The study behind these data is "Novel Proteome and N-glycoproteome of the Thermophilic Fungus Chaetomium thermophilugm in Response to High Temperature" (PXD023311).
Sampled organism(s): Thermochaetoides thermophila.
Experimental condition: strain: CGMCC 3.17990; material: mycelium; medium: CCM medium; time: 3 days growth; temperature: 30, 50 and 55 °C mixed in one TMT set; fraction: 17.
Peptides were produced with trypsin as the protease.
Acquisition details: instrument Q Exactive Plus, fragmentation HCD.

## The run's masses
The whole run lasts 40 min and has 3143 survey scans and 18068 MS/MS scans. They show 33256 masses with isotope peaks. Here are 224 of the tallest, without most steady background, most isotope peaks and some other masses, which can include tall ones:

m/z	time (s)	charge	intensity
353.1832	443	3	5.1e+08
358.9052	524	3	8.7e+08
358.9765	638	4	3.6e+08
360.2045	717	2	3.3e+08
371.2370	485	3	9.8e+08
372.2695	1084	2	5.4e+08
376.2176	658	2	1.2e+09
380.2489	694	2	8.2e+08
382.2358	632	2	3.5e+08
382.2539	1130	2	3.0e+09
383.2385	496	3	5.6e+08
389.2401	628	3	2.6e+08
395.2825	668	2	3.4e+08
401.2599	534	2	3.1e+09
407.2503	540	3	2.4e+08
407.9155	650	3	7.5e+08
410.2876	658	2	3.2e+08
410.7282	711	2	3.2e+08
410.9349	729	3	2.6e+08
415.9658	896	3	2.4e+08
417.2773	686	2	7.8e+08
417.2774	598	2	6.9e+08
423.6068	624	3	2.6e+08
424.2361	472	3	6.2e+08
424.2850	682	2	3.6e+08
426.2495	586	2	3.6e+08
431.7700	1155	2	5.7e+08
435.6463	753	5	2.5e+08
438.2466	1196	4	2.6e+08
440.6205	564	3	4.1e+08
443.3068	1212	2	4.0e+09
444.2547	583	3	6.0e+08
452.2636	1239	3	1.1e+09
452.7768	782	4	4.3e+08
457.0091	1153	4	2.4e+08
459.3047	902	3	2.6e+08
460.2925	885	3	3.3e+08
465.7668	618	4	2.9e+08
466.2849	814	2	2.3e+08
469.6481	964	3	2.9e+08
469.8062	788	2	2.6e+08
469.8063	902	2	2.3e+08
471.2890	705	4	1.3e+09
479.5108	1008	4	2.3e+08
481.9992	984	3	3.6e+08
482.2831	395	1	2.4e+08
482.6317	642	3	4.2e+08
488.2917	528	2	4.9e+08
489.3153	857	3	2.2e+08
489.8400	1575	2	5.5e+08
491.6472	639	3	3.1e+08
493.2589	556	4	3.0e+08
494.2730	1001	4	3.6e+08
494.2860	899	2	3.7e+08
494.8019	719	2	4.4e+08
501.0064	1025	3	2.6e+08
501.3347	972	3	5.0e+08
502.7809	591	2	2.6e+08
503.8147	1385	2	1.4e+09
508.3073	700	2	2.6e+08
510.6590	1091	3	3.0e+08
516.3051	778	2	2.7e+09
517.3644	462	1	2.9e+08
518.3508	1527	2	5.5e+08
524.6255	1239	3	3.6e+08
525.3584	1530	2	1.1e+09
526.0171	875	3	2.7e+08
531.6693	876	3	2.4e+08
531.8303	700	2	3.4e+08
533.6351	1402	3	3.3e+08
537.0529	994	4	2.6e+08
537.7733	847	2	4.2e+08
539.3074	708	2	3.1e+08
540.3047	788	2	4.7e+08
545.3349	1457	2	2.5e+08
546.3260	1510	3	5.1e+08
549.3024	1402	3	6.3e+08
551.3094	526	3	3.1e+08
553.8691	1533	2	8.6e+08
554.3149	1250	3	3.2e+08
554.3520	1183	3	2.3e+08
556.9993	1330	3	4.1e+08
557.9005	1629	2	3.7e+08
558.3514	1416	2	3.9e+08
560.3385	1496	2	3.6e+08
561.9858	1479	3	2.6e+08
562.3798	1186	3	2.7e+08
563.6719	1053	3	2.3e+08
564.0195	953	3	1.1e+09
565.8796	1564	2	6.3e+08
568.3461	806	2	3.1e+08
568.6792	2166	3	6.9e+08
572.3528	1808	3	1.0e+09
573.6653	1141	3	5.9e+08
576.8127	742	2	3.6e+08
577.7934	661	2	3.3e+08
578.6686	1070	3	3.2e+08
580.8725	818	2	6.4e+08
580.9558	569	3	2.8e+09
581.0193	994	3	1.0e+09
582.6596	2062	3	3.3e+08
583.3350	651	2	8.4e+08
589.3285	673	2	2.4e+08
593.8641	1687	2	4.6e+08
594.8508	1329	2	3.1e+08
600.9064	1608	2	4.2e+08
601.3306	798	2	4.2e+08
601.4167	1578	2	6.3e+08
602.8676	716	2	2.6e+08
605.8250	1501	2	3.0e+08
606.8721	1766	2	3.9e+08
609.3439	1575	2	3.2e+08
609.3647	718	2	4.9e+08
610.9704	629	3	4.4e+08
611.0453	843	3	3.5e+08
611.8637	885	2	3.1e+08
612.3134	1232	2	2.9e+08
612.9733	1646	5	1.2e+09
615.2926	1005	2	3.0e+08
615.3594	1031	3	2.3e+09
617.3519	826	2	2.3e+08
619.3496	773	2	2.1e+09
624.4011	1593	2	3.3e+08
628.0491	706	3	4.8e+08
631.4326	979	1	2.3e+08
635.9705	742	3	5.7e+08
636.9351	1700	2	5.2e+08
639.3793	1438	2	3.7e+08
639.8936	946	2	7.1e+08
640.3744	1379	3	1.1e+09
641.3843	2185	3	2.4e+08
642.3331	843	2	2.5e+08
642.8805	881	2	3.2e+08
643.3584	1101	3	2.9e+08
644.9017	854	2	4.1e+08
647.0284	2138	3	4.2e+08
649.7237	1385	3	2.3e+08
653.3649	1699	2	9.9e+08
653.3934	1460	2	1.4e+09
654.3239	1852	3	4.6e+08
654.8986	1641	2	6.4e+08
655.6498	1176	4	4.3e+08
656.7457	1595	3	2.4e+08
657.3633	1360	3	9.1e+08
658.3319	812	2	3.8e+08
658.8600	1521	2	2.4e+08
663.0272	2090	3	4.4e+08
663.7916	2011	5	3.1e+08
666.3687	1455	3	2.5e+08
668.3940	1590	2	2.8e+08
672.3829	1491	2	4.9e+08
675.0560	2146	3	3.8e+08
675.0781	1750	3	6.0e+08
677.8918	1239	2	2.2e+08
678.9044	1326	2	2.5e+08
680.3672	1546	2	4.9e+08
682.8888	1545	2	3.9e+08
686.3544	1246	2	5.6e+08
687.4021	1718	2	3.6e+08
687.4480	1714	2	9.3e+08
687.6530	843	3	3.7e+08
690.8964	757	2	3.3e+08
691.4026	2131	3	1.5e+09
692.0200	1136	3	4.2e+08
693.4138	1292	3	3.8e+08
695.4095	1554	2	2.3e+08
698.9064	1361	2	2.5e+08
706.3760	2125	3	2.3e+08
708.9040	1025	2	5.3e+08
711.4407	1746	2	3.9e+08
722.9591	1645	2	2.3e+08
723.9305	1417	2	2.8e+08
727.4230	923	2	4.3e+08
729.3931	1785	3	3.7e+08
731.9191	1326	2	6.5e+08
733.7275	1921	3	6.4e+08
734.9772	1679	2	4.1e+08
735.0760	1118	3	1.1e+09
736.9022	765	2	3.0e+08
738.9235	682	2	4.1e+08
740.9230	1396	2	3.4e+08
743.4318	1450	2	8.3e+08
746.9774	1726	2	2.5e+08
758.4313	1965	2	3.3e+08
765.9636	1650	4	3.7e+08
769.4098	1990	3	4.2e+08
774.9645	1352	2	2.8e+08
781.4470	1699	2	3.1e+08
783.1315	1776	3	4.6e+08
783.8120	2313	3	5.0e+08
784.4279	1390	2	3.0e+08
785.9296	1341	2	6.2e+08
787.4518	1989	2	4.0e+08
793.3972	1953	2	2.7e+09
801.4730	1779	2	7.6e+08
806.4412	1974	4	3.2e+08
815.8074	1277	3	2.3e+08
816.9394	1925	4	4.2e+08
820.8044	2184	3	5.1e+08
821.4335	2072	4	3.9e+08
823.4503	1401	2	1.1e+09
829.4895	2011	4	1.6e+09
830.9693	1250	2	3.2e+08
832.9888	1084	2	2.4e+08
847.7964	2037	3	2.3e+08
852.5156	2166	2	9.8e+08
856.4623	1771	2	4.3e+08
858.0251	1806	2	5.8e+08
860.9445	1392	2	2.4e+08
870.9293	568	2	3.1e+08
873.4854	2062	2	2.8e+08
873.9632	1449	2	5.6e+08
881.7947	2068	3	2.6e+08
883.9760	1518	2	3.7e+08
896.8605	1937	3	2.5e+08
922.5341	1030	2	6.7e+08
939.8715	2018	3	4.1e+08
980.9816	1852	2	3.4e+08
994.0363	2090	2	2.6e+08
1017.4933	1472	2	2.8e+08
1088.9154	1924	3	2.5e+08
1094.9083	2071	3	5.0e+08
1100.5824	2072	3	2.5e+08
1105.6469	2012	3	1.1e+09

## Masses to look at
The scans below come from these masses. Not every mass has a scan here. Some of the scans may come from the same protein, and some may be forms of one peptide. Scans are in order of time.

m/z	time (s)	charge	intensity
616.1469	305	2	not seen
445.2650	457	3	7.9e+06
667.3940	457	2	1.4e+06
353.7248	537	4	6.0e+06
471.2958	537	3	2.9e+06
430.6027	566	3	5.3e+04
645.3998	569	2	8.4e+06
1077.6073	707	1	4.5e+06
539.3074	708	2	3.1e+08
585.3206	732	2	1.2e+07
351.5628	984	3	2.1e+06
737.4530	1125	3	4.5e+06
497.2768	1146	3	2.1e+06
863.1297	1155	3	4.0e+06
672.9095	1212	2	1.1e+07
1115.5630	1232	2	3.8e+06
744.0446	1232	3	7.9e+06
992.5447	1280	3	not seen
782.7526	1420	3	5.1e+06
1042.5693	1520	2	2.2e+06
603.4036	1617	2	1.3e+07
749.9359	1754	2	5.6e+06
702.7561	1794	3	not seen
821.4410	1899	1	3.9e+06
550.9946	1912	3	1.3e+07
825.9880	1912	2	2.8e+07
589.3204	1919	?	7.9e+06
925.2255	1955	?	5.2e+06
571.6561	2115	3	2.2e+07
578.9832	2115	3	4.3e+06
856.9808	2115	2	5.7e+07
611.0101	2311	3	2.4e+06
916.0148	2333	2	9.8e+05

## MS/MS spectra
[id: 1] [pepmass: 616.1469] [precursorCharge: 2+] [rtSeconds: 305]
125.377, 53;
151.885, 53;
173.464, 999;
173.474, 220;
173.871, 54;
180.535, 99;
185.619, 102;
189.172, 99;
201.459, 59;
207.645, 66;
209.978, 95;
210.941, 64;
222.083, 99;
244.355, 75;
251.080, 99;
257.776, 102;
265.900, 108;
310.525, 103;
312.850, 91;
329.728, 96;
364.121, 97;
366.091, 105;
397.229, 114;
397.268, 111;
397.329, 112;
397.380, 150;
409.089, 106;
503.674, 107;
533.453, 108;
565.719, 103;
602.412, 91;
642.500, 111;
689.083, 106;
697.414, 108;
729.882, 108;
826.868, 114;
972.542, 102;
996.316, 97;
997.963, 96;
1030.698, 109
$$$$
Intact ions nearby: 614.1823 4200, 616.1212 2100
Ion assignments: none made
Best match: no peptide assigned

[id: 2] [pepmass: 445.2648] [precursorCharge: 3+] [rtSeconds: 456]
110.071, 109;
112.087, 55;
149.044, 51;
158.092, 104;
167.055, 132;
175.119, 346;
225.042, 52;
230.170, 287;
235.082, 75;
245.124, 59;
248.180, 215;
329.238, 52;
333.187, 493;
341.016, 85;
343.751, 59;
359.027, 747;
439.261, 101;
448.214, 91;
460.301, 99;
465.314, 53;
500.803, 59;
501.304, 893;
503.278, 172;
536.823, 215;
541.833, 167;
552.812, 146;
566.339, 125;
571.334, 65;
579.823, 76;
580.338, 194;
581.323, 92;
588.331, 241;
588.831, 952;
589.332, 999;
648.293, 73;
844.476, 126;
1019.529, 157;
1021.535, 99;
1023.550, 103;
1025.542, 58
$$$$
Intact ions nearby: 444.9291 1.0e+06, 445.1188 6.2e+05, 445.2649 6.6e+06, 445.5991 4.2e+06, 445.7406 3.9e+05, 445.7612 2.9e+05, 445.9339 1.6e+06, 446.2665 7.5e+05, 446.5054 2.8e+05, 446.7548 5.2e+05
Ion assignments:
175.119: y1 +R
333.187: y3 +AS
448.214: y4 +D
648.293: y6 +AE
503.278: y7++ +K[+229.1629]
329.238: b1 +[+229.1629]-V
343.751: b2++ +K[+229.1629]
501.304: b5++ +AED
536.823: b6++ +A
580.338: b7++ +S
158.092: y1-NH3
245.124: y2-NH3
571.334: b7-H2O++
439.261: prec-H2O+++
112.087: immonium R-NH3
230.170: intact tag
Best match: [+229.1629]-VK[+229.1629]AEDASR
Confidence in the match: 0.99
Other contenders: none
From: Putative heat shock protein (CTHT_0022720, G0S4G4, Chaetomium thermophilum)

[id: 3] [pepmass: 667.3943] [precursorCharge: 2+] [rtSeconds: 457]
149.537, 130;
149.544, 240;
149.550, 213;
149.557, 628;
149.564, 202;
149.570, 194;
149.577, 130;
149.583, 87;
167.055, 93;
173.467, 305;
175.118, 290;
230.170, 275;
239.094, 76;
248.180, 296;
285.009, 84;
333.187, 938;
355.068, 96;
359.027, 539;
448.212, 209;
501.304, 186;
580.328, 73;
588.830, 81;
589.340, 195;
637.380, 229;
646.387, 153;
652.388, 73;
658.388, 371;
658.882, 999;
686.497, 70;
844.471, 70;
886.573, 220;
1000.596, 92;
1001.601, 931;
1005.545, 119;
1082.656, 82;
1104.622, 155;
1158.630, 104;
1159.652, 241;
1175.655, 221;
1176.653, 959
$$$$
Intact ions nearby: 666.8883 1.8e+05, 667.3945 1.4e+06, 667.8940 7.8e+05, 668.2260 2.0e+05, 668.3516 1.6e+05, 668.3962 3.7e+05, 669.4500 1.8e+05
Same neutral mass as scan 2, at another charge and at about the same time. The peaks in common include that scan's b5++, y1, y3 and y4.
Ion assignments:
175.118: y1 +R
333.187: y3 +AS
448.212: y4 +D
1005.545: y7 +K[+229.1629]AE
686.497: b2 +[+229.1629]-VK[+229.1629]
886.573: b4 +AE
1001.601: b5 +D
501.304: b5++
658.388: prec-H2O++
658.882: prec-NH3++
230.170: intact tag
Best match: [+229.1629]-VK[+229.1629]AEDASR
Confidence in the match: 0.99
Other contenders: none
From: Putative heat shock protein (CTHT_0022720, G0S4G4, Chaetomium thermophilum)

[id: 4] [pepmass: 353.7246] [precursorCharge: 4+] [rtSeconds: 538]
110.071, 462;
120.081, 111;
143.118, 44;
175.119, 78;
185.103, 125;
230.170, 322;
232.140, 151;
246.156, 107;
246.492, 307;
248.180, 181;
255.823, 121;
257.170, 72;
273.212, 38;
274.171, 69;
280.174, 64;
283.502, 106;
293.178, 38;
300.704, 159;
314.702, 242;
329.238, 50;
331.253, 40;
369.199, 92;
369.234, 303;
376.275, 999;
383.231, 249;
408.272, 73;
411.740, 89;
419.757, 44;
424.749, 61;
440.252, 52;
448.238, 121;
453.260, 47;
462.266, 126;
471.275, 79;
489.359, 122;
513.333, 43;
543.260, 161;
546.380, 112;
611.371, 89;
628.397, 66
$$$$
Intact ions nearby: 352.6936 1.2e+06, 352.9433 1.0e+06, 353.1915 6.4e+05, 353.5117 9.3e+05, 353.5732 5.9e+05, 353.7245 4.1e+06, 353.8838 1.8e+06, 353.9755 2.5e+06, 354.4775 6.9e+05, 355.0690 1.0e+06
Ion assignments:
376.275: y1 +K[+229.1629]
489.359: y2 +I
546.380: y3 +G
628.397: b3 +[+229.1629]-RLE
314.702: b3++
383.231: b4++ +H
255.823: b4+++
462.266: b6++ +TG
611.371: b3-NH3
424.749: b5-H2O++
453.260: b6-H2O++
110.071: immonium H
230.170: intact tag
Best match: [+229.1629]-RLEHTGIK[+229.1629]
Confidence in the match: 0.99
Other contenders: none
From: Vacuolar protein sorting-associated protein 26-like protein (CTHT_0009750, G0S0E6, Chaetomium thermophilum)

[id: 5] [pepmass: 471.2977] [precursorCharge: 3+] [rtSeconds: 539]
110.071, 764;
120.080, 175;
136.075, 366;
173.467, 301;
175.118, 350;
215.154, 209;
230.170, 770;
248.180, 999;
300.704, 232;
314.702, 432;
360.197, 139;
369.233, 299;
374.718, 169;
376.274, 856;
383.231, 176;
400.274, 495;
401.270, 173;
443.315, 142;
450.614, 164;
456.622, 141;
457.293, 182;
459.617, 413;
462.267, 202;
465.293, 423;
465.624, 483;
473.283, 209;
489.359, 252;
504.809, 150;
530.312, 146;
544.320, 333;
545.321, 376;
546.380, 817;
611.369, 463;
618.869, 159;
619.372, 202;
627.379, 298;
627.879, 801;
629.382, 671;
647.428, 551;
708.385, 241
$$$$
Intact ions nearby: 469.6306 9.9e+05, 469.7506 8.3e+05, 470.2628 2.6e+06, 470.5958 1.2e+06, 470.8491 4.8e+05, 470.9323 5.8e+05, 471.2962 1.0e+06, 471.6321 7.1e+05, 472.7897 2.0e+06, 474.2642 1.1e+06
The same neutral mass as scan 4, at another charge and at about the same time. The peaks in common include that scan's b3++, b4++, b6++, y1, y2 and y3.
Ion assignments:
376.274: y1 +K[+229.1629]
489.359: y2 +I
546.380: y3 +G
647.428: y4 +T
314.702: b3++ +[+229.1629]-RLE
383.231: b4++ +H
462.267: b6++ +TG
504.809: y7-H2O++
611.369: b3-NH3
374.718: b4-NH3++
465.293: prec-H2O+++
465.624: prec-NH3+++
110.071: immonium H
230.170: intact tag
Best match: [+229.1629]-RLEHTGIK[+229.1629]
Confidence in the match: 0.99
Other contenders: none
From: Vacuolar protein sorting-associated protein 26-like protein (CTHT_0009750, G0S0E6, Chaetomium thermophilum)

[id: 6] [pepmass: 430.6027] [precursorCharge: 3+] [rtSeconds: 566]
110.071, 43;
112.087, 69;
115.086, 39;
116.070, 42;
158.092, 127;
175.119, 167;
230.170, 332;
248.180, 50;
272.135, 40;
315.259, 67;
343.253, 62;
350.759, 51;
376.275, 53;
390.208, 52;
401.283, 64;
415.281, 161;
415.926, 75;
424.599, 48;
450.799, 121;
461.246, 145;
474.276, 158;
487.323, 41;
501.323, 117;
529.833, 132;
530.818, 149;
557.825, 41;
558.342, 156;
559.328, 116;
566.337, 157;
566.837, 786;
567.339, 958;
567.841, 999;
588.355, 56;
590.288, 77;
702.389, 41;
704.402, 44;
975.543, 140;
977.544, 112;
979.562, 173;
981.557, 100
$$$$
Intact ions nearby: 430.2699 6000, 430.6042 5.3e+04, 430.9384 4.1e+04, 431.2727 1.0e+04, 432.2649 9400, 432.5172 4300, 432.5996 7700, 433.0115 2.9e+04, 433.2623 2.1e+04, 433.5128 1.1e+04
Ion assignments:
175.119: y1 +R
390.208: y4 +TGG
461.246: y5 +A
590.288: y6 +E
474.276: y7++ +K[+229.1629]
343.253: b1 +[+229.1629]-I
350.759: b2++ +K[+229.1629]
415.281: b3++ +E
450.799: b4++ +A
501.323: b5++ +T
529.833: b6++ +G
558.342: b7++ +G
158.092: y1-NH3
272.135: y3-NH3
315.259: a1
424.599: prec-H2O+++
112.087: immonium R-NH3
230.170: intact tag
Best match: [+229.1629]-IK[+229.1629]EATGGR
Confidence in the match: 0.99
Other contenders: none
From: AMP-dependent synthetase/ligase domain-containing protein (CTHT_0030170, G0S3P9, Chaetomium thermophilum)

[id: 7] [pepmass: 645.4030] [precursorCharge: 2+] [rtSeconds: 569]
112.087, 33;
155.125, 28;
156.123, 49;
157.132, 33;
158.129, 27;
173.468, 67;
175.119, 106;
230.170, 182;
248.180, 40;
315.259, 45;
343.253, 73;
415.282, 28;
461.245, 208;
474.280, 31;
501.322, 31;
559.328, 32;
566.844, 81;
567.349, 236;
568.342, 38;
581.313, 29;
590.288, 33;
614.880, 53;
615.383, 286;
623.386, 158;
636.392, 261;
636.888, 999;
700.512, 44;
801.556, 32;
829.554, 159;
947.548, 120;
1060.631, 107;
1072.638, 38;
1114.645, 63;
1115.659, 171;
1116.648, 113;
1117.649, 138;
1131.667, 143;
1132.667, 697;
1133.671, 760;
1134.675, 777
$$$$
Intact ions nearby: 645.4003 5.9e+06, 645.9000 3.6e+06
The same neutral mass as scan 6, at another charge and at about the same time. Shared peaks include scan 6's b1, b5++, y1, y5, y6 and y7++.
Ion assignments:
175.119: y1 +R
461.245: y5
590.288: y6 +E
947.548: y7 +K[+229.1629]
474.280: y7++
343.253: b1 +[+229.1629]-I
700.512: b2 +K[+229.1629]
829.554: b3 +E
501.322: b5++ +AT
315.259: a1
801.556: a3
636.392: prec-H2O++
636.888: prec-NH3++
112.087: immonium R-NH3
230.170: intact tag
Best match: [+229.1629]-IK[+229.1629]EATGGR
Confidence in the match: 0.90
Other contenders: none
From: AMP-dependent synthetase/ligase domain-containing protein (CTHT_0030170, G0S3P9, Chaetomium thermophilum)

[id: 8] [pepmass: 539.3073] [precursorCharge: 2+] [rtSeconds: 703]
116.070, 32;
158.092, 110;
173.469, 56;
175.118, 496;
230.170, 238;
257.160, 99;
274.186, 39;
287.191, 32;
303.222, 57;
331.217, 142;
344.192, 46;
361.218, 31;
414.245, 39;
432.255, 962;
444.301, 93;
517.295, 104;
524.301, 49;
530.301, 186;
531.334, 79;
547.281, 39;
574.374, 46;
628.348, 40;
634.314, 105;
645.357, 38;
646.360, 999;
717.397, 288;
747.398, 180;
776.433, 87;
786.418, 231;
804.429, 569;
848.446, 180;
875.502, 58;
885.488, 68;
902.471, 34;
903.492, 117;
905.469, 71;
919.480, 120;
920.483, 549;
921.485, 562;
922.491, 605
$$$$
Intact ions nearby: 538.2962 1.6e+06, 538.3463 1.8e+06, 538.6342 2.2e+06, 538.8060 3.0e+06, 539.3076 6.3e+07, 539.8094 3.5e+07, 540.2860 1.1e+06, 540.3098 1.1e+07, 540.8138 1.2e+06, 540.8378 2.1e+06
Ion assignments:
175.118: y1 +R
274.186: y2 +V
361.218: y3 +S
432.255: y4 +A
547.281: y5 +D
634.314: y6 +S
747.398: y7 +L
331.217: b1 +[+229.1629]-T
444.301: b2 +L
531.334: b3 +S
646.360: b4 +D
717.397: b5 +A
804.429: b6 +S
903.492: b7 +V
158.092: y1-NH3
257.160: y2-NH3
344.192: y3-NH3
414.245: y4-H2O
628.348: b4-H2O
786.418: b6-H2O
885.488: b7-H2O
303.222: a1
776.433: a6
875.502: a7
530.301: prec-H2O++
230.170: intact tag
Best match: [+229.1629]-TLSDASVR
Confidence in the match: 0.99
Other contenders: none
From: AMP-dependent synthetase/ligase domain-containing protein (CTHT_0030170, G0S3P9, Chaetomium thermophilum)

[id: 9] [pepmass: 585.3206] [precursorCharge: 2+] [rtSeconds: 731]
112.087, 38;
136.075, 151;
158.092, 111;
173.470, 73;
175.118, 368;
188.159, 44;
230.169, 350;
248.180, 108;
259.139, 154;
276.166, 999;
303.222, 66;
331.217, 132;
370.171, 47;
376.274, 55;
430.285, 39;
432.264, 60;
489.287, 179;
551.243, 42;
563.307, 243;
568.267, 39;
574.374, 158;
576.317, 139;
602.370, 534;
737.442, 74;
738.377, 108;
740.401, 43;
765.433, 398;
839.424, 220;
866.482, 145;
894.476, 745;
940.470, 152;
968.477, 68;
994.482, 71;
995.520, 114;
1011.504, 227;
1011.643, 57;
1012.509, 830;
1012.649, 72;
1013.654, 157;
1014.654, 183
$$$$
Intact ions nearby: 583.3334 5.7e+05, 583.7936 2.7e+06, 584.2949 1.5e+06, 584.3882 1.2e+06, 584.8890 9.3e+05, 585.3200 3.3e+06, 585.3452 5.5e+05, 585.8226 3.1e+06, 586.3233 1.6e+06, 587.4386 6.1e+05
Ion assignments:
175.118: y1 +R
276.166: y2 +T
568.267: y4 +YE
738.377: y6 +GI
839.424: y7 +T
331.217: b1 +[+229.1629]-T
432.264: b2 +T
489.287: b3 +G
602.370: b4 +I
765.433: b5 +Y
894.476: b6 +E
995.520: b7 +T
158.092: y1-NH3
259.139: y2-NH3
551.243: y4-NH3
303.222: a1
574.374: a4
737.442: a5
866.482: a6
576.317: prec-H2O++
112.087: immonium R-NH3
136.075: immonium Y
230.169: intact tag
Best match: [+229.1629]-TTGIYETR
Confidence in the match: 0.99
Other contenders: none
From: Guanine nucleotide-binding protein alpha-3 subunit (CTHT_0039140, G0S3W7, Chaetomium thermophilum)

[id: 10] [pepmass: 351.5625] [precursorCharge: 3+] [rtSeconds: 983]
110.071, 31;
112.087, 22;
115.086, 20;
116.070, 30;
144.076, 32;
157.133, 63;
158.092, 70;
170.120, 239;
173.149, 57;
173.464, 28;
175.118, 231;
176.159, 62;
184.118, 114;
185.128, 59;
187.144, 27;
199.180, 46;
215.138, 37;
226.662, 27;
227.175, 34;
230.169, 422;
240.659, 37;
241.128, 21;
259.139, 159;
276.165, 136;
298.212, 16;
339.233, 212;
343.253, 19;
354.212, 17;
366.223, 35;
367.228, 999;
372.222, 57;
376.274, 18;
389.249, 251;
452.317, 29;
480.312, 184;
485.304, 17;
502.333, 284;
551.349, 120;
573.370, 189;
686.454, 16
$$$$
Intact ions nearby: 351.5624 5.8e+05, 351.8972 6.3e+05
Ion assignments:
175.118: y1 +R
276.165: y2 +T
389.249: y3 +L
502.333: y4 +L
573.370: y5 +A
686.454: y6 +L
367.228: b1 +[+229.1629]-H
184.118: b1++
480.312: b2 +L
240.659: b2++
551.349: b3 +A
158.092: y1-NH3
259.139: y2-NH3
372.222: y3-NH3
485.304: y4-NH3
339.233: a1
452.317: a2
157.133: int LA-CO
185.128: int LA
187.144: int LT-CO
199.180: int LL-CO
215.138: int LT
227.175: int LL
298.212: int LAL
110.071: immonium H
112.087: immonium R-NH3
230.169: intact tag
Best match: [+229.1629]-HLALLTR
Confidence in the match: 0.99
Other contenders: none
From: WD40 domain-containing protein (CTHT_0026240, G0S6C2, Chaetomium thermophilum)

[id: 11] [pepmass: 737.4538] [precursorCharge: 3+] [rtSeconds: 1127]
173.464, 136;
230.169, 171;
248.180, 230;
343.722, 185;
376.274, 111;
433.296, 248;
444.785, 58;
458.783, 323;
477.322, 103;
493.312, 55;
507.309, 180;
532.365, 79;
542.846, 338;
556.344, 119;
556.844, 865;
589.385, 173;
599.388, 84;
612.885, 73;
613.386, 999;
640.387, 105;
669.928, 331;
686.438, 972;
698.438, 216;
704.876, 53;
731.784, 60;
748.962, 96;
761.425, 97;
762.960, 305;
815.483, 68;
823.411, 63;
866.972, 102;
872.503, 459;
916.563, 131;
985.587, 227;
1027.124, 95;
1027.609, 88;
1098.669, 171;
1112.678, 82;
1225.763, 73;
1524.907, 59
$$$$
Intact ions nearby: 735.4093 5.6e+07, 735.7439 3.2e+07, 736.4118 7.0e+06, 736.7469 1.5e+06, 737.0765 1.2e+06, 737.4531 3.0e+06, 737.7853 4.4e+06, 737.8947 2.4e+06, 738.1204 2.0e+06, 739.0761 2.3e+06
Ion assignments:
376.274: y1 +K[+229.1629]
433.296: y2 +G
532.365: y3 +V
589.385: y4 +G
686.438: y5 +P
343.722: y5++
815.483: y6 +E
872.503: y7 +G
985.587: y8 +I
1098.669: y9 +L
916.563: b4
458.783: b4++
507.309: b5++ +P
1112.678: b6 +V
556.844: b6++
1225.763: b7 +L
613.386: b7++
669.928: b8++ +I
698.438: b9++ +G
1524.907: b10 +E
762.960: b10++
731.784: prec-NH3+++
230.169: intact tag
Best match: [+229.1629]-TK[+229.1629]NNPVLIGEPGVGK[+229.1629]
Confidence in the match: 0.99
Other contenders: none
From: Putative heat shock protein (CTHT_0022720, G0S4G4, Chaetomium thermophilum)

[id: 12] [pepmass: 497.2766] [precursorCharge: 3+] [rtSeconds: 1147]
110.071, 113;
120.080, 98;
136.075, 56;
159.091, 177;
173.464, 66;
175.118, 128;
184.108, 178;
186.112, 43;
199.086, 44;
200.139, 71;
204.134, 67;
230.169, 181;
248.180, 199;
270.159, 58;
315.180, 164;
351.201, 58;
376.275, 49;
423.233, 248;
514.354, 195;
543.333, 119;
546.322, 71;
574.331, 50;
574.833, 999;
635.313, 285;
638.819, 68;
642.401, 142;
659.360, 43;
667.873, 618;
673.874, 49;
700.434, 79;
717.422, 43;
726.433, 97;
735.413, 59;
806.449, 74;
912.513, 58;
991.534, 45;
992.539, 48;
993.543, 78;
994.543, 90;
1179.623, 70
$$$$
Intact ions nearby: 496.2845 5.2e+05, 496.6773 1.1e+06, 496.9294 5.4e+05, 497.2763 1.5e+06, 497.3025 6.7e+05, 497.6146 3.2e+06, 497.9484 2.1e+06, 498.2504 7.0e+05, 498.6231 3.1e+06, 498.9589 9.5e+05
Ion assignments: none made
Best match: not identified

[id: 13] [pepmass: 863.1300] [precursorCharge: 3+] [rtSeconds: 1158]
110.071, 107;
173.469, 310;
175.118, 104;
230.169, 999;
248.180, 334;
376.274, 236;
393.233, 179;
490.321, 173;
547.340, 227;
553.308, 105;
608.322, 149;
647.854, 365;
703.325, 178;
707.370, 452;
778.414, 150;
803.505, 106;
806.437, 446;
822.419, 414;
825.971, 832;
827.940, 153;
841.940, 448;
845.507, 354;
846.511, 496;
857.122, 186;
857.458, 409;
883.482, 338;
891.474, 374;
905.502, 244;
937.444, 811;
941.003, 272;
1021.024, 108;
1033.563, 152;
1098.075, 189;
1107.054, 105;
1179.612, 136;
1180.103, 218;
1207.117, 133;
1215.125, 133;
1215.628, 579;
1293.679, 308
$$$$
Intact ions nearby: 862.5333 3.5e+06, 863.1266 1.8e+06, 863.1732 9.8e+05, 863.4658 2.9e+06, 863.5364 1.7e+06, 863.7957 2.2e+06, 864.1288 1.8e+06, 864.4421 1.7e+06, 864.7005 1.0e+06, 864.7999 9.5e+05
Ion assignments:
376.274: y1 +K[+229.1629]
490.321: y2 +N
547.340: y3 +G
707.370: y4 +C[+57.0215]
806.437: y5 +V
905.502: y6 +V
1033.563: y7 +Q
1293.679: y9 +PY
825.971: y10++ +K[+229.1629]
883.482: y11++ +D
1098.075: y15++
393.233: b1 +[+229.1629]-Y
608.322: b3 +TN
822.419: b5 +VD
937.444: b6 +D
647.854: b7++ +K[+229.1629]
841.940: b10++ +PYQ
891.474: b11++ +V
941.003: b12++ +V
1021.024: b13++ +C[+57.0215]
857.122: prec-H2O+++
857.458: prec-NH3+++
230.169: intact tag
Best match: [+229.1629]-YTNVDDK[+229.1629]PYQVVC[+57.0215]GNK[+229.1629]
Confidence in the match: 0.99
Other contenders: none
From: Allergen Asp f 4 (CTHT_0055620, G0SC22, Chaetomium thermophilum)

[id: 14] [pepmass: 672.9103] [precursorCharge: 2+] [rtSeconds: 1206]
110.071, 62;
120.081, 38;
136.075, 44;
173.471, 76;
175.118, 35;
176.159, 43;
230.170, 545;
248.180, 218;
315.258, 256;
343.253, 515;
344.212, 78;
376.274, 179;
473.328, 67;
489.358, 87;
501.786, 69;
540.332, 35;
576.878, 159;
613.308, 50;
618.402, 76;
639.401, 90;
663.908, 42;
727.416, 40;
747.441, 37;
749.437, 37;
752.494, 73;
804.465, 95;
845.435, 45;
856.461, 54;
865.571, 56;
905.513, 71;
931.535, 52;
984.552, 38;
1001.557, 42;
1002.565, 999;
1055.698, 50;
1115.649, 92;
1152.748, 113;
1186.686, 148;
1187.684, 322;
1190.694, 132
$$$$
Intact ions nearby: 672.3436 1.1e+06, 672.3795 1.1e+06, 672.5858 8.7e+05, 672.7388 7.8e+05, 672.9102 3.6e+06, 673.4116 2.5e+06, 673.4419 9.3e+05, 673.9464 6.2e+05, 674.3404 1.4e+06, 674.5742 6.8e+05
Ion assignments:
376.274: y1 +K[+229.1629]
489.358: y2 +L
618.402: y3 +E
747.441: y4 +E
804.465: y5 +G
905.513: y6 +T
1002.565: y7 +P
501.786: y7++
343.253: b1 +[+229.1629]-L
727.416: b5
856.461: b6 +E
984.552: y7-H2O
315.258: a1
663.908: prec-H2O++
230.170: intact tag
Best match: [+229.1629]-LPTGEELK[+229.1629]
Confidence in the match: 0.99
Other contenders: none
From: Eukaryotic translation initiation factor eIF1a-like protein (CTHT_0037070, G0S7P5, Chaetomium thermophilum)

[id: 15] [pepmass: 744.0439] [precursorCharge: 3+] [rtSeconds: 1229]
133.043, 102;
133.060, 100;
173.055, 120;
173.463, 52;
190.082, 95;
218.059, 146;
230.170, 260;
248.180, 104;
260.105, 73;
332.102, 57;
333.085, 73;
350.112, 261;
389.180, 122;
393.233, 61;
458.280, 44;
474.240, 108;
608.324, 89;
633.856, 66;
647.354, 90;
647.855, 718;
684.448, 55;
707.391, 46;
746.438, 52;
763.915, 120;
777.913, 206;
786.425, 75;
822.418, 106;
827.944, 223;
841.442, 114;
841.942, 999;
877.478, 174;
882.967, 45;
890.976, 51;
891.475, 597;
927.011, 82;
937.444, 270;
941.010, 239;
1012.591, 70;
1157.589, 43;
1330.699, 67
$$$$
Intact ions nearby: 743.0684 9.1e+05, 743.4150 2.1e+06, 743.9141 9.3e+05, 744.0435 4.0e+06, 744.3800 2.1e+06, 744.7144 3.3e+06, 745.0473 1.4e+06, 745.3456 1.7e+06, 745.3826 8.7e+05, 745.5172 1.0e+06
Against scan 13, the neutral mass is about 357.26 Da lighter. Recurring here: scan 13's b1, b3, b5, b6, b7++, b10++, b11++ and b12++. Shifted by that mass: scan 13's y2 to 133.060 (y1 here), y3 to 190.082 (y2 here), y4 to 350.112 (y3 here).
Ion assignments:
133.060: y1 +N
190.082: y2 +G
350.112: y3 +C[+57.0215]
393.233: b1 +[+229.1629]-Y
608.324: b3 +TN
707.391: b4 +V
822.418: b5 +D
937.444: b6 +D
647.855: b7++ +K[+229.1629]
777.913: b9++ +PY
841.942: b10++ +Q
891.475: b11++ +V
941.010: b12++ +V
173.055: y2-NH3
332.102: y3-H2O
333.085: y3-NH3
882.967: b11-NH3++
218.059: int C[+57.0215]G
260.105: int VC[+57.0215]
389.180: int PYQ
746.438: int K[+229.1629]PYQ
133.043: immonium C(cam)
230.170: intact tag
Best match: [+229.1629]-YTNVDDK[+229.1629]PYQVVC[+57.0215]GN
Confidence in the match: 0.99
Other contenders: none
From: Allergen Asp f 4 (CTHT_0055620, G0SC22, Chaetomium thermophilum)

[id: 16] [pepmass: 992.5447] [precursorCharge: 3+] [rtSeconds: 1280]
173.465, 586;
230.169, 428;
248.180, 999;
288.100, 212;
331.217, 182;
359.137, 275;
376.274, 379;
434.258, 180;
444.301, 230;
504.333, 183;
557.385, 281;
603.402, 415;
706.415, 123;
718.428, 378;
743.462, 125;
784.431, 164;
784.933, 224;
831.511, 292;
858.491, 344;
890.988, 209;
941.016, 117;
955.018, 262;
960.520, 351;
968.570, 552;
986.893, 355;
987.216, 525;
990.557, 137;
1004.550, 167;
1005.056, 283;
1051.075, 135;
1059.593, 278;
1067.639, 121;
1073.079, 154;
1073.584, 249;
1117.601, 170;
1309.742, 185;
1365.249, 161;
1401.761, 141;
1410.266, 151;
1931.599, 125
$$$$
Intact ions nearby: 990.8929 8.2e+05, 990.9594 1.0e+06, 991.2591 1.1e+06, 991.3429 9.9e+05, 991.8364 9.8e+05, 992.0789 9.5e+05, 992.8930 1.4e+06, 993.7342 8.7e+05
Ion assignments: none made
Best match: no confident match

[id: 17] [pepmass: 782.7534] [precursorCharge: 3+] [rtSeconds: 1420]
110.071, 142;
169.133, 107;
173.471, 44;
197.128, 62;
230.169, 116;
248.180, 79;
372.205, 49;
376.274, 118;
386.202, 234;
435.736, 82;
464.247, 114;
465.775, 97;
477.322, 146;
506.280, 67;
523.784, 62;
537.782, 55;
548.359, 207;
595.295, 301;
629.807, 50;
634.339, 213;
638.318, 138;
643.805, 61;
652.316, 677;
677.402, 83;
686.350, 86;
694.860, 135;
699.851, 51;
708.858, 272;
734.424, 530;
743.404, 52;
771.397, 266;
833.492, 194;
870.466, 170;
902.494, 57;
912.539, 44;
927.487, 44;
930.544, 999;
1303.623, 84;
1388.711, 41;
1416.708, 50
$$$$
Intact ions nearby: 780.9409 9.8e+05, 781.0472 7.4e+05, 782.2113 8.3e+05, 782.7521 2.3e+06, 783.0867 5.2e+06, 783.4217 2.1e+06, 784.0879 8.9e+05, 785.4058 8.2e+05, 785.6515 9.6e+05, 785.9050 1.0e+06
Ion assignments:
376.274: y1 +K[+229.1629]
477.322: y2 +T
548.359: y3 +A
677.402: y4 +E
734.424: y5 +G
833.492: y6 +V
930.544: y7 +P
465.775: y7++
506.280: b2 +[+229.1629]-FE
634.339: b3 +Q
771.397: b4 +H
386.202: b4++
870.466: b5 +V
435.736: b5++
927.487: b6 +G
464.247: b6++
537.782: b7++ +F
595.295: b8++ +D
1303.623: b9 +N
652.316: b9++
1416.708: b10 +L
708.858: b10++
912.539: y7-H2O
643.805: b9-NH3++
699.851: b10-H2O++
743.404: a4
1388.711: a10
169.133: int PV-CO
197.128: int PV
110.071: immonium H
230.169: intact tag
Best match: [+229.1629]-FEQHVGFDNLPVGEATK[+229.1629]
Confidence in the match: 0.99
Other contenders: none
From: Putative universal stress protein (CTHT_0026910, G0S6U5, Chaetomium thermophilum)

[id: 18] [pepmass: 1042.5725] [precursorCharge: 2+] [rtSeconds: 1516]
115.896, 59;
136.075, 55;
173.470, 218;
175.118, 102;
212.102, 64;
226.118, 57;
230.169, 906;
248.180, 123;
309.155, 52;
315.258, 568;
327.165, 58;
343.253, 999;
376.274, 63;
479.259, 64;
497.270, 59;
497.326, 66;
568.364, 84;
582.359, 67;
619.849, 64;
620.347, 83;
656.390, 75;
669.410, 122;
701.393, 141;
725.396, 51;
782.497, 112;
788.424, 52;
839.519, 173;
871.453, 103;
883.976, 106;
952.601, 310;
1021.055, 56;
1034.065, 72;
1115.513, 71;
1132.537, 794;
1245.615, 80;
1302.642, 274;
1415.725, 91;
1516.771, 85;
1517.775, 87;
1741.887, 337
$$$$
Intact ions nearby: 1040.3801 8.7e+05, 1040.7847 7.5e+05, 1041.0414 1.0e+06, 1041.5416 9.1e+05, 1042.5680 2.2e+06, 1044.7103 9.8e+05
Ion assignments:
175.118: y1 +R
701.393: y7
788.424: y8 +S
1132.537: y11 +PC[+57.0215]S
1245.615: y12 +L
1302.642: y13 +G
1415.725: y14 +L
1516.771: y15 +T
1741.887: y18 +PGA
871.453: y18++
343.253: b1 +[+229.1629]-L
497.326: b3 +PG
568.364: b4 +A
669.410: b5 +T
782.497: b6 +L
839.519: b7 +G
952.601: b8 +L
1115.513: y11-NH3
315.258: a1
1034.065: prec-NH3++
226.118: int PGA
327.165: int PGAT
497.270: int PGATLG
230.169: intact tag
1517.775: y15 iso1
Best match: [+229.1629]-LPGATLGLPC[+57.0215]SSPATAVSR
Confidence in the match: 0.99
Other contenders: none
From: Enoyl-CoA hydratase domain-containing protein 3, mitochondrial (CTHT_0055670, G0SC26, Chaetomium thermophilum)

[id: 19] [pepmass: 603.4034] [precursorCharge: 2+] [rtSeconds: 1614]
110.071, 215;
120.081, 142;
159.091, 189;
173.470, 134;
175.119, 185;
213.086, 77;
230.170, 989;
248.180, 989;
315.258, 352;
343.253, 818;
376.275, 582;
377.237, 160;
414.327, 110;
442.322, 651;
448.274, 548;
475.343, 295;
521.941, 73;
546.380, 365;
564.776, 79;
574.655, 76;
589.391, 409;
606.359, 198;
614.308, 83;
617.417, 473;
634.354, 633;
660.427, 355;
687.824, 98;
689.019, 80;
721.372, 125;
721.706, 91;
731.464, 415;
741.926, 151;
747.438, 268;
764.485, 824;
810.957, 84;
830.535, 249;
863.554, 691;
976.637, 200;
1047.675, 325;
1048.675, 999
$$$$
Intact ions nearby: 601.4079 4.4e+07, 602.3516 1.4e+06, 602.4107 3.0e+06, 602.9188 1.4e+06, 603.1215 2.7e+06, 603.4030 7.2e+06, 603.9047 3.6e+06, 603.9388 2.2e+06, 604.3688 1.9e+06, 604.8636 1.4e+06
Ion assignments:
376.275: y1 +K[+229.1629]
475.343: y2 +V
546.380: y3 +A
617.417: y4 +A
764.485: y5 +F
863.554: y6 +V
343.253: b1 +[+229.1629]-L
442.322: b2 +V
589.391: b3 +F
660.427: b4 +A
731.464: b5 +A
830.535: b6 +V
315.258: a1
414.327: a2
120.081: immonium F
230.170: intact tag
Best match: [+229.1629]-LVFAAVK[+229.1629]
Confidence in the match: 0.99
Other contenders: none
From: Guanine nucleotide-binding protein alpha-3 subunit (CTHT_0039140, G0S3W7, Chaetomium thermophilum)

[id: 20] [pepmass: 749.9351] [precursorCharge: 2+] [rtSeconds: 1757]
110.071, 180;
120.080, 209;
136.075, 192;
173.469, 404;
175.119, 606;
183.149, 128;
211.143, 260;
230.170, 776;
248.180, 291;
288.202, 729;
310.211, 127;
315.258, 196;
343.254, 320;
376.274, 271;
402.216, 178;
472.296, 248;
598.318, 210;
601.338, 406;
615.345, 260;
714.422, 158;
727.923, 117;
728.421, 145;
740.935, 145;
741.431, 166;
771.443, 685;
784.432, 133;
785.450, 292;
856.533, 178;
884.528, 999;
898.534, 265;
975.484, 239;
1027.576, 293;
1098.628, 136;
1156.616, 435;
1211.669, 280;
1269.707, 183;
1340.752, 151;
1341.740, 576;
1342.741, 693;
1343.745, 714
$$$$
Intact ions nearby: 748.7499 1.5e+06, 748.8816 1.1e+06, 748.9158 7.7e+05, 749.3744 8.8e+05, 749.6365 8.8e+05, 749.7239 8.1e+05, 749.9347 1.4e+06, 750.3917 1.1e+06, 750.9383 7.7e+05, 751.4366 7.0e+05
Ion assignments:
175.119: y1 +R
288.202: y2 +L
615.345: y5 +PTE
728.421: y6 +L
785.450: y7 +G
898.534: y8 +L
1027.576: y9 +E
1156.616: y10 +E
343.254: b1 +[+229.1629]-L
472.296: b2 +E
601.338: b3 +E
714.422: b4 +L
771.443: b5 +G
884.528: b6 +L
1211.669: b9 +PTE
598.318: y5-NH3
315.258: a1
856.533: a6
740.935: prec-H2O++
183.149: int LP-CO
211.143: int LP
230.170: intact tag
741.431: prec-H2O++ iso1
Best match: [+229.1629]-LEELGLPTELR
Confidence in the match: 0.99
Other contenders: none
From: Glycogen debranching enzyme (CTHT_0056040, G0SC60, Chaetomium thermophilum)

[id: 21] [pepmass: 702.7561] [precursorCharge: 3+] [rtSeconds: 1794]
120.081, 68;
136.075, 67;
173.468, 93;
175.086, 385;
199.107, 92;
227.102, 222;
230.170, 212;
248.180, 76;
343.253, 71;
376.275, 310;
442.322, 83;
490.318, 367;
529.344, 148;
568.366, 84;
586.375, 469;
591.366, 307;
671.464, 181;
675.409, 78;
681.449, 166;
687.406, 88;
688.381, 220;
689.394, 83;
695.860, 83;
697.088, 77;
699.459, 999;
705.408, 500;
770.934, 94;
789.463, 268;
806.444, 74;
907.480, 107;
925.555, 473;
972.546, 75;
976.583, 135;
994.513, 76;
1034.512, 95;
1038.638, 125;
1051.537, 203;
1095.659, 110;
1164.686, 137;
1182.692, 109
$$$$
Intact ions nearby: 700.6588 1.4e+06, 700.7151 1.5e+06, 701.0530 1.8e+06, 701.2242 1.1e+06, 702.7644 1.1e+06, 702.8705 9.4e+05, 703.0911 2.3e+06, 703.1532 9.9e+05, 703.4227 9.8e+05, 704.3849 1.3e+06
Ion assignments:
529.344: y5
972.546: y9
675.409: b10++
789.463: b12++ +ID
697.088: prec-NH3+++
230.170: intact tag
Best match: [+229.1629]-NIRPLPTLSQIDIALGR
Confidence in the match: 0.60
Other contenders: none
From: Putative pyridoxal phosphate binding protein (CTHT_0039310, G0S3Y4, Chaetomium thermophilum), if the peptide is right

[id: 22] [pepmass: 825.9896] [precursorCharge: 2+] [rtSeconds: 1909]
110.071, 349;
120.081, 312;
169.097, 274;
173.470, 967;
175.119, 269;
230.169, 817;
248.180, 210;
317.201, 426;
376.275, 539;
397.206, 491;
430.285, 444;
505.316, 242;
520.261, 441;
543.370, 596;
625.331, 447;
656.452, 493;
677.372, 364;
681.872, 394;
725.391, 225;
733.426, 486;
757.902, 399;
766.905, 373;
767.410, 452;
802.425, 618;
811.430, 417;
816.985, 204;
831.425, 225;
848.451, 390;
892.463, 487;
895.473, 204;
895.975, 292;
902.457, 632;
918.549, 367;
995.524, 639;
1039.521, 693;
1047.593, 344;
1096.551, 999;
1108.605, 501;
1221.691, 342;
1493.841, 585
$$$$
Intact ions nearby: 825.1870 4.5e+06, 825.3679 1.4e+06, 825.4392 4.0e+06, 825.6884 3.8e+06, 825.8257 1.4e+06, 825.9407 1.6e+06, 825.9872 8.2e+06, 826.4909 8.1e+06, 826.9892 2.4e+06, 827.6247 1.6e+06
Ion assignments:
376.275: y1 +K[+229.1629]
505.316: y2 +E
733.426: y4 +EV
848.451: y5 +D
995.524: y6 +F
1108.605: y7 +L
1221.691: y8 +L
317.201: b1 +[+229.1629]-S
430.285: b2 +I
543.370: b3 +L
656.452: b4 +L
918.549: b6 +FD
1047.593: b7 +E
831.425: y5-NH3
816.985: prec-H2O++
120.081: immonium F
230.169: intact tag
Best match: [+229.1629]-SILLFDEVEK[+229.1629]
Confidence in the match: 0.99
Other contenders: none
From: Putative heat shock protein (CTHT_0022720, G0S4G4, Chaetomium thermophilum)

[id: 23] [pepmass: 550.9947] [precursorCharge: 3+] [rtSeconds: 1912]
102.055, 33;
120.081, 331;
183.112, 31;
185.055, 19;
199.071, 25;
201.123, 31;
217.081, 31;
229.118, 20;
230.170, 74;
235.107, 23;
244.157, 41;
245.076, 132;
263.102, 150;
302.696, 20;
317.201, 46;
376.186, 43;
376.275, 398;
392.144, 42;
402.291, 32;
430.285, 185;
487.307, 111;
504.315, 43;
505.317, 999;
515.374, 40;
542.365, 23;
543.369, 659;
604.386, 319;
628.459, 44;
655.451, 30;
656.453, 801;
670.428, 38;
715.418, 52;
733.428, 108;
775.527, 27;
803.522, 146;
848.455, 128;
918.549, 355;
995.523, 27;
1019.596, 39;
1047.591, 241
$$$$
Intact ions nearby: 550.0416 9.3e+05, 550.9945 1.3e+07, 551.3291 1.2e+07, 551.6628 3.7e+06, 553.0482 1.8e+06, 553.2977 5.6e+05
Same neutral mass as scan 22, at another charge and at about the same time. The peaks in common include scan 22's b4, b6, b7, y1, y2, y4, y5 and y6.
Ion assignments:
376.275: y1 +K[+229.1629]
505.317: y2 +E
604.386: y3 +V
302.696: y3++
733.428: y4 +E
848.455: y5 +D
995.523: y6 +F
317.201: b1 +[+229.1629]-S
430.285: b2 +I
543.369: b3 +L
656.453: b4 +L
803.522: b5 +F
918.549: b6 +D
1047.591: b7 +E
487.307: y2-H2O
244.157: y2-H2O++
715.418: y4-H2O
402.291: a2
515.374: a3
628.459: a4
775.527: a5
1019.596: a7
201.123: int EV-CO
217.081: int DE-CO
229.118: int EV
235.107: int FD-CO
245.076: int DE
263.102: int FD
376.186: int LFD
392.144: int FDE
102.055: immonium E
120.081: immonium F
230.170: intact tag
Best match: [+229.1629]-SILLFDEVEK[+229.1629]
Confidence in the match: 0.99
Other contenders: none
From: Putative heat shock protein (CTHT_0022720, G0S4G4, Chaetomium thermophilum)

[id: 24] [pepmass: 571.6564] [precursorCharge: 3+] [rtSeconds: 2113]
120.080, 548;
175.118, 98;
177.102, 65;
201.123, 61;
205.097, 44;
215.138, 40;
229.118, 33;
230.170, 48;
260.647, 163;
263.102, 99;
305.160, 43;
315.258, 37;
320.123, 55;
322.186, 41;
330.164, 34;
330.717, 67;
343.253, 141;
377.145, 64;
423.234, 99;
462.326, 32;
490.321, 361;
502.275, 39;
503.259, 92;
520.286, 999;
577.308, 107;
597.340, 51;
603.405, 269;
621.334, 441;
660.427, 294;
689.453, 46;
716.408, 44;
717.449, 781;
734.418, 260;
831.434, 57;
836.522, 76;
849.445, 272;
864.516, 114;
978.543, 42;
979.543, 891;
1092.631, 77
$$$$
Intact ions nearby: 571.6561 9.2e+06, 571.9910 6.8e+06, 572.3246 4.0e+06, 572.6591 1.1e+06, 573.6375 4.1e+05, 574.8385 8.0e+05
Ion assignments:
175.118: y1 +R
322.186: y2 +F
423.234: y3 +T
520.286: y4 +P
260.647: y4++
621.334: y5 +T
734.418: y6 +L
849.445: y7 +D
343.253: b1 +[+229.1629]-L
490.321: b2 +F
603.405: b3 +L
660.427: b4 +G
717.449: b5 +G
864.516: b6 +F
979.543: b7 +D
1092.631: b8 +L
305.160: y2-NH3
502.275: y4-H2O
503.259: y4-NH3
716.408: y6-H2O
831.434: y7-H2O
315.258: a1
462.326: a2
689.453: a5
836.522: a6
177.102: int GF-CO
201.123: int DL-CO
205.097: int GF
215.138: int LT
229.118: int DL
263.102: int FD
320.123: int GFD
330.164: int DLT
377.145: int GGFD
120.080: immonium F
230.170: intact tag
Best match: [+229.1629]-LFLGGFDLTPTFR
Confidence in the match: 0.99
Other contenders: none
From: Vacuolar protein sorting-associated protein 26-like protein (CTHT_0009750, G0S0E6, Chaetomium thermophilum)

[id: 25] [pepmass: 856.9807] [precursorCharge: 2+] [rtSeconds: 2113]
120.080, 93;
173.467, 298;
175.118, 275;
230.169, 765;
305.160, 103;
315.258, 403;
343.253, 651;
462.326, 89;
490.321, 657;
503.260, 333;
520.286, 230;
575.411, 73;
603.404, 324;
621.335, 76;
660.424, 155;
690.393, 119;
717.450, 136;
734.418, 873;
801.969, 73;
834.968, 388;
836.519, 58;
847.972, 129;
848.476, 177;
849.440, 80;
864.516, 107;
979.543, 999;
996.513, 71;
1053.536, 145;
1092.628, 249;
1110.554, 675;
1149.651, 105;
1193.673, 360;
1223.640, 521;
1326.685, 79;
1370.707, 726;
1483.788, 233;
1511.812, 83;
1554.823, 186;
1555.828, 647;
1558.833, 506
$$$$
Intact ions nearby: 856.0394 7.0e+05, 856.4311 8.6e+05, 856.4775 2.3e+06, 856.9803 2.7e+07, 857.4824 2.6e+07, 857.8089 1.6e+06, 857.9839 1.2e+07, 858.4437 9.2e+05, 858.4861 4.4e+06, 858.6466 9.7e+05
Same neutral mass as scan 24, at another charge and at about the same time. Recurring here: scan 24's b6, b7, b8, y1, y4, y5, y6 and y7.
Ion assignments:
175.118: y1 +R
520.286: y4 +PTF
621.335: y5 +T
734.418: y6 +L
849.440: y7 +D
996.513: y8 +F
1053.536: y9 +G
1110.554: y10 +G
1223.640: y11 +L
1370.707: y12 +F
343.253: b1 +[+229.1629]-L
490.321: b2 +F
603.404: b3 +L
660.424: b4 +G
717.450: b5 +G
864.516: b6 +F
979.543: b7 +D
1092.628: b8 +L
1193.673: b9 +T
305.160: y2-NH3
503.260: y4-NH3
315.258: a1
462.326: a2
575.411: a3
836.519: a6
847.972: prec-H2O++
120.080: immonium F
230.169: intact tag
848.476: prec-H2O++ iso1
Best match: [+229.1629]-LFLGGFDLTPTFR
Confidence in the match: 0.99
Other contenders: none
From: Vacuolar protein sorting-associated protein 26-like protein (CTHT_0009750, G0S0E6, Chaetomium thermophilum)

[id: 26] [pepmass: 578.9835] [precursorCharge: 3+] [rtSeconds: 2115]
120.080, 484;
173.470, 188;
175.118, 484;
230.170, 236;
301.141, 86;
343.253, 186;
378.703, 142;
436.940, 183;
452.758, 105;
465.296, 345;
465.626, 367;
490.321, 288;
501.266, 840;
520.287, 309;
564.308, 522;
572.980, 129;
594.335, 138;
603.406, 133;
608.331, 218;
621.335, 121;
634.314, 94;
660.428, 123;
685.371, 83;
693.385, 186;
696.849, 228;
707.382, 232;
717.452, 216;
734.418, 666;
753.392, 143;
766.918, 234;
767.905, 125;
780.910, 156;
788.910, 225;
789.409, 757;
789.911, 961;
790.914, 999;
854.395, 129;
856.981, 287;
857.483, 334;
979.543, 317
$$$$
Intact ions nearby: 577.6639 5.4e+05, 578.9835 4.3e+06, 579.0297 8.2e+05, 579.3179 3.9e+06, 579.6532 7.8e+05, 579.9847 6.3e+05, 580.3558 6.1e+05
Against scan 24, the neutral mass is about 21.98 Da heavier. The peaks in common include scan 24's b2, b3, b4, b5, y1, y4, y5 and y6.
Ion assignments:
175.118: y1 +R
520.287: y4 +PTF
621.335: y5 +T
734.418: y6 +L
696.849: y12++
343.253: b1 +[+229.1629]-L
490.321: b2 +F
603.406: b3 +L
660.428: b4 +G
717.452: b5 +G
854.395: y7-NH3
572.980: prec-H2O+++
120.080: immonium F
230.170: intact tag
Best match: [+229.1629]-LFLGGFDLTPTFR with a sodium ion in place of a proton (+21.982 Da); the site is not settled
Confidence in the match: 0.90
Other contenders: none
From: Vacuolar protein sorting-associated protein 26-like protein (CTHT_0009750, G0S0E6, Chaetomium thermophilum)

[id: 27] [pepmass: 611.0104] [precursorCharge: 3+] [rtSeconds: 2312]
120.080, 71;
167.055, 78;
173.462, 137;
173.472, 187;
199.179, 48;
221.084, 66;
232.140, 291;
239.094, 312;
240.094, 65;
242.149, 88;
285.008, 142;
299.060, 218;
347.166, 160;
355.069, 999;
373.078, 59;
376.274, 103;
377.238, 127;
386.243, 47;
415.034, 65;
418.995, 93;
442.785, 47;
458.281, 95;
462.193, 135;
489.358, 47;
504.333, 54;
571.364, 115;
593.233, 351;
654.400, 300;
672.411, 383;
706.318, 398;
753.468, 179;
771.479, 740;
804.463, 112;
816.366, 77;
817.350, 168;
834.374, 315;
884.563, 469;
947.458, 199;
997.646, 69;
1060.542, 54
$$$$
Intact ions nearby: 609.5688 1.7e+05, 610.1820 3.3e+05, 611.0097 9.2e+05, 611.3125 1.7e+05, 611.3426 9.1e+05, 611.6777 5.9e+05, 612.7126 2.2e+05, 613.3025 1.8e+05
Ion assignments:
232.140: y2 +GR
347.166: y3 +D
462.193: y4 +D
593.233: y5 +M
706.318: y6 +L
834.374: y7 +Q
947.458: y8 +L
1060.542: y9 +L
458.281: b2 +[+229.1629]-EV
571.364: b3 +L
672.411: b4 +T
771.479: b5 +V
884.563: b6 +L
997.646: b7 +L
816.366: y7-H2O
817.350: y7-NH3
654.400: b4-H2O
753.468: b5-H2O
242.149: int LQ
Best match: [+229.1629]-EVLTVLLQLMDDGR
Confidence in the match: 0.99
Other contenders: none
From: Putative heat shock protein (CTHT_0022720, G0S4G4, Chaetomium thermophilum)

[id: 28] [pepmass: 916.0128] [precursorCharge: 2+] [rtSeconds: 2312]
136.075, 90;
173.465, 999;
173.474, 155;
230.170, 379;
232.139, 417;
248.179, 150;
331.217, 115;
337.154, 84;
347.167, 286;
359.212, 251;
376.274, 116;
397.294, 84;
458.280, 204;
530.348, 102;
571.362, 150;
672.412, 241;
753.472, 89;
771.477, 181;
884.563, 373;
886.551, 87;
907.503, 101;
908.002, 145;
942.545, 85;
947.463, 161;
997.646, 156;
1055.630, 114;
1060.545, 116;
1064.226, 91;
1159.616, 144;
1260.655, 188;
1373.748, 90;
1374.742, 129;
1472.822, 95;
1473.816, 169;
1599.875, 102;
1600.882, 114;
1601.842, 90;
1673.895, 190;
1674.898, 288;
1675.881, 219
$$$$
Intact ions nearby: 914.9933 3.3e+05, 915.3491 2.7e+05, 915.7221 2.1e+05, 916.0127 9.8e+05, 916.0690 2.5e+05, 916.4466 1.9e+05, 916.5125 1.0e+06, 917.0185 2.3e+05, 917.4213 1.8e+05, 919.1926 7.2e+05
Same neutral mass as scan 27, at another charge and at about the same time. The peaks in common include scan 27's b4, b5, b6, b7, y2, y3, y8 and y9.
Ion assignments:
232.139: y2 +GR
347.167: y3 +D
947.463: y8
1060.545: y9 +L
1159.616: y10 +V
1260.655: y11 +T
1373.748: y12 +L
1472.822: y13 +V
359.212: b1 +[+229.1629]-E
458.280: b2 +V
571.362: b3 +L
672.412: b4 +T
771.477: b5 +V
884.563: b6 +L
997.646: b7 +L
1599.875: b12
753.472: b5-H2O
331.217: a1
907.503: prec-NH3++
230.170: intact tag
908.002: prec-NH3++ iso1
1374.742: y12 iso1
1473.816: y13 iso1
1600.882: b12 iso1
Best match: [+229.1629]-EVLTVLLQLMDDGR
Confidence in the match: 0.99
Other contenders: none
From: Putative heat shock protein (CTHT_0022720, G0S4G4, Chaetomium thermophilum)

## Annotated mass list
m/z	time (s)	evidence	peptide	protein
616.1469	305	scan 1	unknown	-
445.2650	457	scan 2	[+229.1629]-VK[+229.1629]AEDASR	Putative heat shock protein (G0S4G4)
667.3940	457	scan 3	[+229.1629]-VK[+229.1629]AEDASR	Putative heat shock protein (G0S4G4)
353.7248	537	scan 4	[+229.1629]-RLEHTGIK[+229.1629]	Vacuolar protein sorting-associated protein 26-like protein (G0S0E6)
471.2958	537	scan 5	[+229.1629]-RLEHTGIK[+229.1629]	Vacuolar protein sorting-associated protein 26-like protein (G0S0E6)
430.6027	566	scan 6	[+229.1629]-IK[+229.1629]EATGGR	AMP-dependent synthetase/ligase domain-containing protein (G0S3P9)
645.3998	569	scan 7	[+229.1629]-IK[+229.1629]EATGGR	AMP-dependent synthetase/ligase domain-containing protein (G0S3P9)
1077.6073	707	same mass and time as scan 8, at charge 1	[+229.1629]-TLSDASVR	AMP-dependent synthetase/ligase domain-containing protein (G0S3P9)
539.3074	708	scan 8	[+229.1629]-TLSDASVR	AMP-dependent synthetase/ligase domain-containing protein (G0S3P9)
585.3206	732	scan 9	[+229.1629]-TTGIYETR	Guanine nucleotide-binding protein alpha-3 subunit (G0S3W7)
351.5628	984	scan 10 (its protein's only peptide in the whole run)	[+229.1629]-HLALLTR	WD40 domain-containing protein (G0S6C2) (rests on one peptide)
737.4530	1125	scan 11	[+229.1629]-TK[+229.1629]NNPVLIGEPGVGK[+229.1629]	Putative heat shock protein (G0S4G4)
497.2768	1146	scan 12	unknown	-
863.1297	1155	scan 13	[+229.1629]-YTNVDDK[+229.1629]PYQVVC[+57.0215]GNK[+229.1629]	Allergen Asp f 4 (G0SC22)
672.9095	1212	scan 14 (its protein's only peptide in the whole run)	[+229.1629]-LPTGEELK[+229.1629]	Eukaryotic translation initiation factor eIF1a-like protein (G0S7P5) (rests on one peptide)
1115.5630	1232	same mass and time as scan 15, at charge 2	[+229.1629]-YTNVDDK[+229.1629]PYQVVC[+57.0215]GN	Allergen Asp f 4 (G0SC22)
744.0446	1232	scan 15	[+229.1629]-YTNVDDK[+229.1629]PYQVVC[+57.0215]GN	Allergen Asp f 4 (G0SC22)
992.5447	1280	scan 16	unknown	-
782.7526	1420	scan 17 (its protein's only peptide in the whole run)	[+229.1629]-FEQHVGFDNLPVGEATK[+229.1629]	Putative universal stress protein (G0S6U5) (rests on one peptide)
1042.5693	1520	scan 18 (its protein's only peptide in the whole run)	[+229.1629]-LPGATLGLPC[+57.0215]SSPATAVSR	Enoyl-CoA hydratase domain-containing protein 3, mitochondrial (G0SC26) (rests on one peptide)
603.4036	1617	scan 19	[+229.1629]-LVFAAVK[+229.1629]	Guanine nucleotide-binding protein alpha-3 subunit (G0S3W7)
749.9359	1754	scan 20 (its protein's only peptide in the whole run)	[+229.1629]-LEELGLPTELR	Glycogen debranching enzyme (G0SC60) (rests on one peptide)
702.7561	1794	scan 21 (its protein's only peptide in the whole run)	[+229.1629]-NIRPLPTLSQIDIALGR (uncertain)	Putative pyridoxal phosphate binding protein (G0S3Y4), if the peptide is right (rests on one peptide)
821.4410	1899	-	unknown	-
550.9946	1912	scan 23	[+229.1629]-SILLFDEVEK[+229.1629]	Putative heat shock protein (G0S4G4)
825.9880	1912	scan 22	[+229.1629]-SILLFDEVEK[+229.1629]	Putative heat shock protein (G0S4G4)
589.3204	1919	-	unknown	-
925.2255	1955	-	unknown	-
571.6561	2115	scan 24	[+229.1629]-LFLGGFDLTPTFR	Vacuolar protein sorting-associated protein 26-like protein (G0S0E6)
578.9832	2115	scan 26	[+229.1629]-LFLGGFDLTPTFR with a sodium ion in place of a proton (+21.982 Da) (unlocalised)	Vacuolar protein sorting-associated protein 26-like protein (G0S0E6)
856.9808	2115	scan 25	[+229.1629]-LFLGGFDLTPTFR	Vacuolar protein sorting-associated protein 26-like protein (G0S0E6)
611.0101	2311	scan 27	[+229.1629]-EVLTVLLQLMDDGR	Putative heat shock protein (G0S4G4)
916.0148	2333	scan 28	[+229.1629]-EVLTVLLQLMDDGR	Putative heat shock protein (G0S4G4)

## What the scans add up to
- Scans 2, 3, 11, 22, 23, 27 and 28: 4 peptides of Putative heat shock protein (CTHT_0022720, G0S4G4, Chaetomium thermophilum). These scans cover residues 215-229, 502-509, 701-710 and 714-727 of its 926 residues.
- Scans 4, 5, 24, 25 and 26: 2 peptides of Vacuolar protein sorting-associated protein 26-like protein (CTHT_0009750, G0S0E6, Chaetomium thermophilum). These scans cover residues 58-65 and 246-258 of its 316 residues.
- Scans 6, 7 and 8: 2 peptides of AMP-dependent synthetase/ligase domain-containing protein (CTHT_0030170, G0S3P9, Chaetomium thermophilum). These scans cover residues 337-344 and 416-423 of its 694 residues.
- Scans 9 and 19: 2 peptides of Guanine nucleotide-binding protein alpha-3 subunit (CTHT_0039140, G0S3W7, Chaetomium thermophilum). These scans cover residues 184-191 and 335-341 of its 355 residues.
- Scans 13 and 15: 2 peptides of Allergen Asp f 4 (CTHT_0055620, G0SC22, Chaetomium thermophilum). These scans cover residues 139-154 of its 297 residues.